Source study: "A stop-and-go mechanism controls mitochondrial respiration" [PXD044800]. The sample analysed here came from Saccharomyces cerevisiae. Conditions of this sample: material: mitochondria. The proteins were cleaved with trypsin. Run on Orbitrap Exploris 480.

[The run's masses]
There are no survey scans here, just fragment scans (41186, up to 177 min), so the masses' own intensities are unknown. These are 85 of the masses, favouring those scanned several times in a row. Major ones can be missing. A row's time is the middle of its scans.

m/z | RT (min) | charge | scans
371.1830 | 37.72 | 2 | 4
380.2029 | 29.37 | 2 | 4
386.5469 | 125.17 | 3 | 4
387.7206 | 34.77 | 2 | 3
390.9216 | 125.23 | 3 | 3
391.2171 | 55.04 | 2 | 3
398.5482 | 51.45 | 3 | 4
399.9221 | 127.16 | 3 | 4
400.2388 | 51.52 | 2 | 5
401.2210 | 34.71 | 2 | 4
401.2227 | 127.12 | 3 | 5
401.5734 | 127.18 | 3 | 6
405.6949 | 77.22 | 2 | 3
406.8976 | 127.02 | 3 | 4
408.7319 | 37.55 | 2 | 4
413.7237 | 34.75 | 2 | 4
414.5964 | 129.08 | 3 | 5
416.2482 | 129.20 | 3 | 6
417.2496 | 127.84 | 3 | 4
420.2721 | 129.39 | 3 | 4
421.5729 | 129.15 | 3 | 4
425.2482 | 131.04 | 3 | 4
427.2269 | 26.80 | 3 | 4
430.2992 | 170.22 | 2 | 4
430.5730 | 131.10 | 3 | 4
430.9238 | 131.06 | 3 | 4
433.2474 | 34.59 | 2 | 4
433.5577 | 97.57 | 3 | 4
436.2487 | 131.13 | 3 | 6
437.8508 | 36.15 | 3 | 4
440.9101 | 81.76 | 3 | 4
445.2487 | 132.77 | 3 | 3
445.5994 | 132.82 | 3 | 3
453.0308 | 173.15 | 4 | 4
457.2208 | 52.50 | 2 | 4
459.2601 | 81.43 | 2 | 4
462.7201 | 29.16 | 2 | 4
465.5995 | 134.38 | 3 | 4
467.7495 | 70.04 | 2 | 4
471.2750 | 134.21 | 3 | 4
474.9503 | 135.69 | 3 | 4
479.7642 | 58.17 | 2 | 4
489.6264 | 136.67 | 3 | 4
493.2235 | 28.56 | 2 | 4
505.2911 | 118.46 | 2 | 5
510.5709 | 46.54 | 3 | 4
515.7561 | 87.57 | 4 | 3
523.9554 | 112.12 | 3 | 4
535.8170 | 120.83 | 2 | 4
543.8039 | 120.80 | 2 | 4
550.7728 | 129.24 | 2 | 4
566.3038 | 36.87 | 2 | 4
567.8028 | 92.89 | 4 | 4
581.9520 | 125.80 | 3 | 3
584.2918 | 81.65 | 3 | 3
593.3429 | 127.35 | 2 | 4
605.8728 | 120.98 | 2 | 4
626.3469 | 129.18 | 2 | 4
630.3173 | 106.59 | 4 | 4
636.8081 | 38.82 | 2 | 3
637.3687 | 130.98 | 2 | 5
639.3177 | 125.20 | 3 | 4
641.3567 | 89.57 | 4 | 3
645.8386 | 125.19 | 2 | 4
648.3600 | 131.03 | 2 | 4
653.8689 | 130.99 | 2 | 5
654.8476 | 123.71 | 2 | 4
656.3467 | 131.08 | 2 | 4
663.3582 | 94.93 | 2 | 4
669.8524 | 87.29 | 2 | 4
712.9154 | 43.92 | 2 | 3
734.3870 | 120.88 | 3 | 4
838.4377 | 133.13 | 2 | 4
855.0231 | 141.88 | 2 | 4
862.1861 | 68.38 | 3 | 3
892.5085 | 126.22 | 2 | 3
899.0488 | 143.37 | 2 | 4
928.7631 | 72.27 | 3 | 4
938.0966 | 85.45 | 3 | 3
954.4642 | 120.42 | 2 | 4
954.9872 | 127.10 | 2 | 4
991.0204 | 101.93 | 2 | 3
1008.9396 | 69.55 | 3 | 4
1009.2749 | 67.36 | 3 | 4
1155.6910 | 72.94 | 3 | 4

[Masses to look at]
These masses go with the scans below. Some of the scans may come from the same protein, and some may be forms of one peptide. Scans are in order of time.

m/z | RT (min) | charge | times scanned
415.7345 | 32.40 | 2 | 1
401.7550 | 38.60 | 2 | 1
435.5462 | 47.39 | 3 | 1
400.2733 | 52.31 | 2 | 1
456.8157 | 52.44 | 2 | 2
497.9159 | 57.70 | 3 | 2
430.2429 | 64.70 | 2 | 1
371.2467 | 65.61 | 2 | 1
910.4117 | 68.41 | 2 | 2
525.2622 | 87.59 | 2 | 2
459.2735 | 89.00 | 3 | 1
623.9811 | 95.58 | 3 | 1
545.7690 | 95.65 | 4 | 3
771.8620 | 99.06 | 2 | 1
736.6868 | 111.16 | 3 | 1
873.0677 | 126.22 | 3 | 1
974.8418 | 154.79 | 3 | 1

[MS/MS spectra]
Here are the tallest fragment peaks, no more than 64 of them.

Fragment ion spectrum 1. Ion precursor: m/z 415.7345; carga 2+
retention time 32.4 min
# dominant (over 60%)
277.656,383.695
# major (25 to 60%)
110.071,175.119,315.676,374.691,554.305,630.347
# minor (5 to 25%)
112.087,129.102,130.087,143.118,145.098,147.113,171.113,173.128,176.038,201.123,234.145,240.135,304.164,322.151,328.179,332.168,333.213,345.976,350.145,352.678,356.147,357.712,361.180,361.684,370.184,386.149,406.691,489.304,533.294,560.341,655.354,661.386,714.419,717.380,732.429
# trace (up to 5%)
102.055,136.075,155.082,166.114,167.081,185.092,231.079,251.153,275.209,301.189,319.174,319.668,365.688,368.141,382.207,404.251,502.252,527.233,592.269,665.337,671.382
Annotated peaks: imm. E 102.06, y1-18 129.10, y1-17 130.09, y1 147.11, a2 173.13, b2 201.12, y2 275.21, y5^2 315.68, y3 404.25, y4 533.29, y5 630.35, y6 717.38
Candidate: LSPEEKK
Confidence: 0.99
From: Mitochondrial inner membrane m-AAA protease component YTA12 (YTA12, P40341) (or a close relative)

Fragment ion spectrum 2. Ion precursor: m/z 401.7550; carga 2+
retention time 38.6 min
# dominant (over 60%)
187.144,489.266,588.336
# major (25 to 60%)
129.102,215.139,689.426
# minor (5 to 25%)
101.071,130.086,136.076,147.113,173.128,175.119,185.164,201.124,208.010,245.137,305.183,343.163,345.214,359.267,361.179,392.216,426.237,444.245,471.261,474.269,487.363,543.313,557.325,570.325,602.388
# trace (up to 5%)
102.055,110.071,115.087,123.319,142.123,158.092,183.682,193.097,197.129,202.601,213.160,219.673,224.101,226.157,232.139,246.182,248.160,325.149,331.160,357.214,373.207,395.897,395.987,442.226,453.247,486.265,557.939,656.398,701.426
Annotated peaks: y1-18 129.10, y1-17 130.09, y1 147.11, a2 173.13, b2 201.12, y2 246.18, int SDK 331.16, y6^2 345.21, int DKL 357.21, y3 359.27, b4-18 426.24, b4 444.25, y4 487.36, b5 557.33, y5 602.39, b6 656.40, y6 689.43
Candidate: LSDKLVK
Confidence: 0.99
From: Cysteine desulfurase, mitochondrial (NFS1, P25374)

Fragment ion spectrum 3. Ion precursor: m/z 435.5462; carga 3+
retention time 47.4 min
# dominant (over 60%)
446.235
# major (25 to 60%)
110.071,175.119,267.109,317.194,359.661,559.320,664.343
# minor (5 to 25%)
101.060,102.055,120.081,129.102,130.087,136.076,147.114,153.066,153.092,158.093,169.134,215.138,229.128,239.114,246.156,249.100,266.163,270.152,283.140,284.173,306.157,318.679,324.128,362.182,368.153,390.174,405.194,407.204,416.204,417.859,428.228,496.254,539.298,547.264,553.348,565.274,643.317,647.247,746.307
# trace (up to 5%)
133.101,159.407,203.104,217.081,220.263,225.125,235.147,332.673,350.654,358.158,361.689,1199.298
Annotated peaks: imm. E 102.06, imm. H 110.07, y1-17 158.09, y1 175.12, a2 203.10, y2-17 229.13, int EH-28 239.11, y2 246.16, int EH-18 249.10, int HK 266.16, int EH 267.11, y3 317.19, b5^2 324.13, b3 368.15, y7^2 405.19, y4-18 428.23, y4 446.24, b4 496.25, y5 559.32, b5 647.25, b6 746.31
Candidate: TEHKC(triox)VLEAAR
Confidence: 0.90
From: Cysteine desulfurase, mitochondrial (NFS1, P25374)

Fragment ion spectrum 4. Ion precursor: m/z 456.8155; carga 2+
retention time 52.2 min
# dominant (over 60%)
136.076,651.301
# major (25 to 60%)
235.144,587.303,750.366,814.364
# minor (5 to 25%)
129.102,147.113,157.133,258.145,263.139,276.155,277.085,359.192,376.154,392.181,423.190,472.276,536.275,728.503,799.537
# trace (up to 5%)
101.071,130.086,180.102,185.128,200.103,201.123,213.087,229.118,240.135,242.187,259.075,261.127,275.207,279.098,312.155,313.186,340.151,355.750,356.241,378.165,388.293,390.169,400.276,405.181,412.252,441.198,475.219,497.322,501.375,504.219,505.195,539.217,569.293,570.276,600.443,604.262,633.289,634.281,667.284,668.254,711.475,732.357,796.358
Annotated peaks: imm. Q 101.07, y1-18 129.10, y1-17 130.09, y1 147.11, a2 157.13, b2 185.13, y2 275.21, b3 313.19, y6-17^2 356.24, y3 388.29, y7^2 400.28, b4 412.25, y4 501.38, y5 600.44, y6-17 711.48, y6 728.50, y7 799.54
Candidate: IAQVLLKK
Confidence: 0.90
From: Mitochondrial inner membrane m-AAA protease component YTA12 (YTA12, P40341)

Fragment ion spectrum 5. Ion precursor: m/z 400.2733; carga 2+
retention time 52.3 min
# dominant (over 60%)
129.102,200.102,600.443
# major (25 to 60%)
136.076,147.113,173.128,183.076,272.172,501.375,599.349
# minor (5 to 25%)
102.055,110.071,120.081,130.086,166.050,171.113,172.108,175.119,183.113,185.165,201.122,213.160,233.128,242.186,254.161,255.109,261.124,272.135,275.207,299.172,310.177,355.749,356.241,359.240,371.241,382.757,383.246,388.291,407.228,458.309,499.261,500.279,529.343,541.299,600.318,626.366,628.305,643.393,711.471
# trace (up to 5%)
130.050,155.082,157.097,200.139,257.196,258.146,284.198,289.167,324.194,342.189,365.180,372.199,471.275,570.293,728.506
Against scan 4, the neutral mass is about 113.08 Da lighter. Shared peaks include that scan's y1, y2, y3, y4, y5 and y6. Shifted by that mass: scan 4's b3 to 200.10 (b2 here), b4 to 299.17 (b3 here).
Annotated peaks: y1-18 129.10, y1-17 130.09, y1 147.11, a2 172.11, b2-17 183.08, b2 200.10, y2-18 257.20, y2 275.21, b3 299.17, y6-17^2 356.24, y3 388.29, y4 501.38, y5 600.44, y6-17 711.47, y6 728.51
Candidate: AQVLLKK
Confidence: 0.99
From: Mitochondrial inner membrane m-AAA protease component YTA12 (YTA12, P40341)

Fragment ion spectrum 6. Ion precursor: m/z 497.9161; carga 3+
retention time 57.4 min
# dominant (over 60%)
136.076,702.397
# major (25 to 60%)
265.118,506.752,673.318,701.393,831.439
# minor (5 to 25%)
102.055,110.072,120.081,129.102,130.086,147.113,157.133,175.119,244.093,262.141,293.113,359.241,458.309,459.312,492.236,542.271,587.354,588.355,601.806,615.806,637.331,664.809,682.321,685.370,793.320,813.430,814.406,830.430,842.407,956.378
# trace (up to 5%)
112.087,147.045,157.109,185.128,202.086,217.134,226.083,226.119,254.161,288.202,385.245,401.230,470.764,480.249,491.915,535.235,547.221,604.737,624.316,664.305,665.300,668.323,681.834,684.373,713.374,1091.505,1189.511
Annotated peaks: imm. E 102.06, imm. R-17 112.09, imm. F 120.08, y1-18 129.10, y1-17 130.09, y1 147.11, b2 254.16, y2 262.14, b3 401.23, y4 480.25, precursor-18^3 491.92, precursor-17^3 492.24, b8^2 506.75, b9^2 542.27, b10^2 615.81, b11-18^2 664.31, b11-17^2 664.81, y11^2 668.32, b11^2 673.32, y9 1091.51
Candidate: RPFPERNDAFDK
Confidence: 0.99
From: Mitochondrial inner membrane m-AAA protease component YTA12 (YTA12, P40341)
Further peaks fit a co-eluting peptide: YENEVALR, 2+, precursor 497.25. Ions: y1 175.12, y2 288.20, b2 293.11, y3 359.24, y4 458.31, y5 587.35, y6 701.39

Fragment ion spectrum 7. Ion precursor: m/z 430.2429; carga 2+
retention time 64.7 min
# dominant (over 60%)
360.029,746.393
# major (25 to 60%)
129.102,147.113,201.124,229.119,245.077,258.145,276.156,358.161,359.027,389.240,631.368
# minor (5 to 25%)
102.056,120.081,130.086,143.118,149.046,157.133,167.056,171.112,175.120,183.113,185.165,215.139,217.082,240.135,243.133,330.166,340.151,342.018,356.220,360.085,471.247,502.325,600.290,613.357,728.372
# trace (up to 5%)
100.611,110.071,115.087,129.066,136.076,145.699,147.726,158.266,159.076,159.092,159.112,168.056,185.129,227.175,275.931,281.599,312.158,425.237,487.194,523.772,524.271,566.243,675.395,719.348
Annotated peaks: imm. E 102.06, y1-18 129.10, y1-17 130.09, y1 147.11, a2 201.12, int EI-28 215.14, int DE-28 217.08, int IL 227.18, b2 229.12, int EI 243.13, int DE 245.08, y2-18 258.15, y2 276.16, a3 330.17, b3-18 340.15, int EIL 356.22, b3 358.16, y3 389.24, b4 471.25, y4 502.33, y5-18 613.36, y5 631.37, y6 746.39
Candidate: LDEILEK
Confidence: 0.99
From: Peroxisome assembly protein 12 (PEX12, Q04370)

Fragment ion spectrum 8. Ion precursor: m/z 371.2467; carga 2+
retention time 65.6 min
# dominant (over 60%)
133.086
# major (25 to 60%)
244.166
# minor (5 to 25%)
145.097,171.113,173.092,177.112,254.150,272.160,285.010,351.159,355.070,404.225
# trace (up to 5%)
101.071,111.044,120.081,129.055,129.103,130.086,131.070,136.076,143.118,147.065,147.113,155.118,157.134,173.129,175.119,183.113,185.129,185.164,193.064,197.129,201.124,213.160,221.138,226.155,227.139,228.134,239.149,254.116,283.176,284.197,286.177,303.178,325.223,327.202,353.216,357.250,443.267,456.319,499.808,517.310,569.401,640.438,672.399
Annotated peaks: y1-18 129.10, y1-17 130.09, a2 145.10, y1 147.11, b2 173.09, y2-18 226.16, y2-17 227.14, y2 244.17, int AIV 284.20, b3 286.18, y3 357.25, y4 456.32, y5 569.40, y6 640.44
Candidate: TAIVIPK
Confidence: 0.99
From: Probable alpha-1,6-mannosyltransferase MNN11 (MNN11, P46985)

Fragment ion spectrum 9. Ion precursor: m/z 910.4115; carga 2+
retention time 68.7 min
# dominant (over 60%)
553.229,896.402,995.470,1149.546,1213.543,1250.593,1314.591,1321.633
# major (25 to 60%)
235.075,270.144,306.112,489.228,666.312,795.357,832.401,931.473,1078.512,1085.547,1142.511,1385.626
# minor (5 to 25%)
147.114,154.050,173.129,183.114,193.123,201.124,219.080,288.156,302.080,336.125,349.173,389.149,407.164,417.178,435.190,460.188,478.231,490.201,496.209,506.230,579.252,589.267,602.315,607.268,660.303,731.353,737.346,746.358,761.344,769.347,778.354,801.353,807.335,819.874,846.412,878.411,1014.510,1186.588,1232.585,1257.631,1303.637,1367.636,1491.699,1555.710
Annotated peaks: y1 147.11, a2 173.13, b2-18 183.11, b2 201.12, b3-18 270.14, b3 288.16, int SM(ox)A 306.11, int TSM(ox) 336.13, y3 349.17, b4-18 417.18, b4 435.19, a5 478.23, b5 506.23, b6-18 589.27, b6 607.27, b7-18 660.30, y7-18 761.34, y15-18^2 801.35, precursor-64^2 878.41, y10 1142.51, y11 1213.54, y12 1314.59, y13-18 1367.64, y13 1385.63, y15-64 1555.71
Candidate: VTSM(ox)ATAM(diox)VTELGMSDK
Confidence: 0.45
Close rivals: VTSM(ox)ATAMVTELGM(diox)SDK [0.40]
From: Mitochondrial inner membrane m-AAA protease component YTA12 (YTA12, P40341)

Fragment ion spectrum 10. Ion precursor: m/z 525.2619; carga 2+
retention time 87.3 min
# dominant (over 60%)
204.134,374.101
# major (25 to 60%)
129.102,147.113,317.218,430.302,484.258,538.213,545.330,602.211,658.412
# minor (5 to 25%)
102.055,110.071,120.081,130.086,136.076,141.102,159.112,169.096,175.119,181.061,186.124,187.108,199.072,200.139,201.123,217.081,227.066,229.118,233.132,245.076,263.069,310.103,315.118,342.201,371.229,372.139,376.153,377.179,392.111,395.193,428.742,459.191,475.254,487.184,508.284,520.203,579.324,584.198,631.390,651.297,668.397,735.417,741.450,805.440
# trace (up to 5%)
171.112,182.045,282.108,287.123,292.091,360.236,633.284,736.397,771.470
Annotated peaks: a1 102.06, y1-18 129.10, y1-17 130.09, y1 147.11, int LG 171.11, y2-18 186.12, y2-17 187.11, int ID-28 201.12, y2 204.13, a2 217.08, b2-18 227.07, int ID 229.12, b2 245.08, int DM(ox) 263.07, y3 317.22, int IDL 342.20, b3-18 374.10, int DM(ox)I 376.15, b3 392.11, y4 430.30, b4-18 487.18, y5 545.33, b5-18 602.21, y6 658.41, y7-64 741.45, y7 805.44
Candidate: EDM(ox)IDLLGK
Confidence: 0.99
From: Mitochondrial inner membrane m-AAA protease component YTA12 (YTA12, P40341)

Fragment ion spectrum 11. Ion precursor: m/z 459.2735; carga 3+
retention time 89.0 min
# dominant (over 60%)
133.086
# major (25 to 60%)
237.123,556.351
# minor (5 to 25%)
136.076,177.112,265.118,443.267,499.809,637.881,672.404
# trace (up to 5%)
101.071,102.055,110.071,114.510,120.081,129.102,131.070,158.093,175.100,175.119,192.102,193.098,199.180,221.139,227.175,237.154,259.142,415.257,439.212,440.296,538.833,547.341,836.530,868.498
Annotated peaks: imm. Y 136.08, y1-17 158.09, y1 175.12, int LL-28 199.18, int LL 227.18, a2 237.12, y2-17 259.14, b2 265.12, int LLGR 440.30, y8^2 443.27, y9^2 499.81, y10-18^2 547.34, y10^2 556.35, y11^2 637.88, y6 672.40, y8-17 868.50
Candidate: TYLLGRPVSITR
Confidence: 0.99
From: Uncharacterized protein YNR040W (YNR040W, P53736)

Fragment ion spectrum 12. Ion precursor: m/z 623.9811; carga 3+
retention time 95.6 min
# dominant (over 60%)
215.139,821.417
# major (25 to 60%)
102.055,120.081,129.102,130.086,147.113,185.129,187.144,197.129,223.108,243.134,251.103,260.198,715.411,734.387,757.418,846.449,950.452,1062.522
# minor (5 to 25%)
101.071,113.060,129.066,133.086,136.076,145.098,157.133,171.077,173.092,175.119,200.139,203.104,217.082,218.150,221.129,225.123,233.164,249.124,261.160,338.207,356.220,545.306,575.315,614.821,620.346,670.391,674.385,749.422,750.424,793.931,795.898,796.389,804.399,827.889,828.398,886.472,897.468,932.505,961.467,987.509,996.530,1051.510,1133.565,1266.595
Annotated peaks: a1 102.06, imm. F 120.08, y1-18 129.10, y1-17 130.09, y1 147.11, a2 215.14, b2-18 225.12, b2 243.13, y2 260.20, b3-18 338.21, b3 356.22, y5 620.35, y6-64 670.39, y6 734.39, y7-64 757.42, y7-17 804.40, y7 821.42, y8 950.45, y9-64 987.51, y9 1051.51, y12 1266.60
Candidate: EIIFTSGATESNNM(ox)VLK
Confidence: 0.99
From: Cysteine desulfurase, mitochondrial (NFS1, P25374)
Further peaks fit a co-eluting peptide: IGESWVITEGR, 2+, precursor 623.83. Ions: y1 175.12, y5 575.32, y6 674.39, b8 886.47, y10 1133.57

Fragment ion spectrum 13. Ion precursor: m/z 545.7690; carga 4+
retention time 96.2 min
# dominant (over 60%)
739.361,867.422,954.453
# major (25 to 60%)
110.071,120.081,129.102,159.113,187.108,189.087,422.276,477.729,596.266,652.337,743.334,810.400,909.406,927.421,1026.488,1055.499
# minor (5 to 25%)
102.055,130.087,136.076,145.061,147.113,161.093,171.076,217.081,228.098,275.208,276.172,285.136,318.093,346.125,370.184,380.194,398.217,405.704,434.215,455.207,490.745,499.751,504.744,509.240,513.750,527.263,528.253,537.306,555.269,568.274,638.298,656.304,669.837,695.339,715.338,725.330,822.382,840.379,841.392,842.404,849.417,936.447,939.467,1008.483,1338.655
Annotated peaks: imm. E 102.06, imm. H 110.07, imm. F 120.08, y1-18 129.10, y1-17 130.09, int SG 145.06, y1 147.11, a2 159.11, int TS-28 161.09, int TS-18 171.08, b2 187.11, int TS 189.09, int SE 217.08, y2 275.21, int FK 276.17, int HF 285.14, int SDD 318.09, int SEE 346.13, y6^2 370.18, int ELH 380.19, int LHF 398.22, y7^2 405.70, y3 422.28, y8^2 434.22, y9^2 477.73, b9-18^2 504.74, b9^2 513.75, int ELHF 527.26, y10^2 528.25, y4 537.31, y5 652.34, y13^2 669.84, b6 695.34, y6 739.36, y7 810.40, b16^2 822.38, b7 842.40, y8-18 849.42, y8 867.42, y9-18 936.45, b8 939.47, y9 954.45, b9-18 1008.48, b9 1026.49, y10 1055.50, y13 1338.66
Candidate: VSEELHFPSVTSGASDDFKK
Confidence: 0.99
From: Mitochondrial inner membrane m-AAA protease component YTA12 (YTA12, P40341)

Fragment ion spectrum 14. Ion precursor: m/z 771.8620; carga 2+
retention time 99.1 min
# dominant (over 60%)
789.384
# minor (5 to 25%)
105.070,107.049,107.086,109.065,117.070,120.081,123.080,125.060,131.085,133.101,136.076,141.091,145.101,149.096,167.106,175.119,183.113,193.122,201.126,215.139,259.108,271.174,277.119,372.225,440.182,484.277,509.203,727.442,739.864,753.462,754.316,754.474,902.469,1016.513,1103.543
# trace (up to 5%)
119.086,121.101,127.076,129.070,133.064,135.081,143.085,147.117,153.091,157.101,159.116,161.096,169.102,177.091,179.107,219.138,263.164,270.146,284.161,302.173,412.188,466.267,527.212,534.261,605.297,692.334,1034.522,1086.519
Annotated peaks: imm. F 120.08, imm. Y 136.08, y1 175.12, b2-18 259.11, b2 277.12, a3 412.19, b3 440.18, b4-18 509.20, b4 527.21, y5 534.26, y6 605.30, y7 692.33, y8 789.38, y9 902.47, y10 1016.51, y11-17 1086.52, y11 1103.54
Candidate: (ac)-SFYSNLPSAGQSSR
Confidence: 0.99
From: Peroxisome assembly protein 12 (PEX12, Q04370)

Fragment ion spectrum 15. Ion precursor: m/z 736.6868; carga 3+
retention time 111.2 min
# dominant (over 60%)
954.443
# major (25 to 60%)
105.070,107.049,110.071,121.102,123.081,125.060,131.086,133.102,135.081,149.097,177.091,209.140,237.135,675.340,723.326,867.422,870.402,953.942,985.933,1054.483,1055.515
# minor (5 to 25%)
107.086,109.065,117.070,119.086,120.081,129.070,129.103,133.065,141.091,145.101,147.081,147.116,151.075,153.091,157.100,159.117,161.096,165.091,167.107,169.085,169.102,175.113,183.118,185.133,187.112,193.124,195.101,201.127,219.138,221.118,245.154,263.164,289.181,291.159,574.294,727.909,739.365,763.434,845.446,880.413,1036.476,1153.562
Annotated peaks: none
Candidate: no peptide assigned

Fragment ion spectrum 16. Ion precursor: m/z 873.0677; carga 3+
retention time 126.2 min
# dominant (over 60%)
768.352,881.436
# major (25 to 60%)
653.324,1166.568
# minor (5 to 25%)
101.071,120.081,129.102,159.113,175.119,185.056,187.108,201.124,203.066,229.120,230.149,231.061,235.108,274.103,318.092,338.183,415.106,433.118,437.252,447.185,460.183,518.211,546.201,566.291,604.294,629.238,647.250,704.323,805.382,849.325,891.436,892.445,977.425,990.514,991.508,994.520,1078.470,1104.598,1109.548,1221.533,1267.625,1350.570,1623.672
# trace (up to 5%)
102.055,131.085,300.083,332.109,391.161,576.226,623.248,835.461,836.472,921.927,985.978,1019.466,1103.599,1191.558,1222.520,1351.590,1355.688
Annotated peaks: imm. E 102.06, imm. F 120.08, y1 175.12, int DL-28 201.12, a2 203.07, int DL 229.12, int TK 230.15, b2 231.06, int FS 235.11, int TGD 274.10, b3-18 300.08, b3 318.09, int SDE 332.11, y2 338.18, b4-18 415.11, b4 433.12, y3 437.25, int PFSD 447.19, a5 518.21, b5 546.20, y4 566.29, int PFSDE 576.23, b6-18 629.24, b6 647.25, y5 653.32, y6 768.35, y7 881.44, y16^2 921.93, y17^2 985.98, y8 994.52, b9 1019.47, y9 1109.55, y10 1166.57, b11 1221.53, y11 1267.63, b12 1350.57, b15 1623.67
Candidate: DDSDLTKPFSDETGDIIDSEVYR
Confidence: 0.99
From: Mitochondrial inner membrane m-AAA protease component YTA12 (YTA12, P40341)
Further peaks fit a co-eluting peptide: DFQSYIVSSLPGSTDK, 2+, precursor 872.42. Ions: b3 391.16, y6 604.29, y9 891.44, y10 990.51, y11 1103.60

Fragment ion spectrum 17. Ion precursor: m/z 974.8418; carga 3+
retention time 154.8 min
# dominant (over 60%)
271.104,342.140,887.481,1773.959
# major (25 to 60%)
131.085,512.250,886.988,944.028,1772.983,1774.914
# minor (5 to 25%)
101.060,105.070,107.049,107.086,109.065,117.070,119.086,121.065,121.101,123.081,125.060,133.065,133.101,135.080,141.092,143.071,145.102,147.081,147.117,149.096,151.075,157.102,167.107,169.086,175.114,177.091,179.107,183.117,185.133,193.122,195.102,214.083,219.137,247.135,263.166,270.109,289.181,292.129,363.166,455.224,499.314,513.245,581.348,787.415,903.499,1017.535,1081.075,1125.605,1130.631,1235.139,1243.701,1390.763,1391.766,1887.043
Annotated peaks: b2 214.08, int PGD 270.11, b3 271.10, int GYA 292.13, b4 342.14, int YAQ 363.17, b5 455.22, b6 512.25, y15^2 886.99, y8 1017.54, y9 1130.63, y10 1243.70, y11 1390.76, y11 13C 1391.77, y15 1772.98, b17-18 1774.91
Candidate: (fo)-GQGALGYAQYLPGDIFLLTEQQLKDR
Confidence: 0.40
From: Mitochondrial inner membrane m-AAA protease component YTA12 (YTA12, P40341), if the peptide is right

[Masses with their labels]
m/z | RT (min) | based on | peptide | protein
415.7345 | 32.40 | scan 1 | LSPEEKK | YTA12 (or a close relative)
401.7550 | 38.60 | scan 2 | LSDKLVK | NFS1
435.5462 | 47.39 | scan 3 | TEHKC(triox)VLEAAR | NFS1
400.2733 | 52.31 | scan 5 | AQVLLKK | YTA12
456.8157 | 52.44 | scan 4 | IAQVLLKK | YTA12
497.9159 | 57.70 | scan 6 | RPFPERNDAFDK | YTA12
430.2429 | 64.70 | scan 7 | LDEILEK | PEX12
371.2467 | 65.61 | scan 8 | TAIVIPK | MNN11
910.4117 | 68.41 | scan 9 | VTSM(ox)ATAM(diox)VTELGMSDK (site uncertain) | YTA12
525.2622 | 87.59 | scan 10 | EDM(ox)IDLLGK | YTA12
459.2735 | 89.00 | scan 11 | TYLLGRPVSITR | YNR040W
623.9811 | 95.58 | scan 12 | EIIFTSGATESNNM(ox)VLK | NFS1
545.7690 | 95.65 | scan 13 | VSEELHFPSVTSGASDDFKK | YTA12
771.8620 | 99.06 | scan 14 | (ac)-SFYSNLPSAGQSSR | PEX12
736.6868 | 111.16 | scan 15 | unknown | -
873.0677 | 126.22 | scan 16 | DDSDLTKPFSDETGDIIDSEVYR | YTA12
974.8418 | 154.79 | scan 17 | (fo)-GQGALGYAQYLPGDIFLLTEQQLKDR (only a guess) | YTA12, if the peptide is right

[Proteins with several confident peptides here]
- Scans 1, 4, 5, 6, 9, 10, 13 and 16: 8 peptides of Mitochondrial inner membrane m-AAA protease component YTA12 (YTA12, P40341). These scans cover residues 602-608, 673-709, 719-741, 764-771 and 777-797 of its 825 residues. 1 of the peptides could also come from a close relative. Scan 17 may belong here too.
- Scans 2, 3 and 12: 3 peptides of Cysteine desulfurase, mitochondrial (NFS1, P25374). These scans cover residues 161-177, 195-205 and 366-372 of its 497 residues.
- Scans 7 and 14: 2 peptides of Peroxisome assembly protein 12 (PEX12, Q04370). These scans cover residues 2-15 and 157-163 of its 399 residues.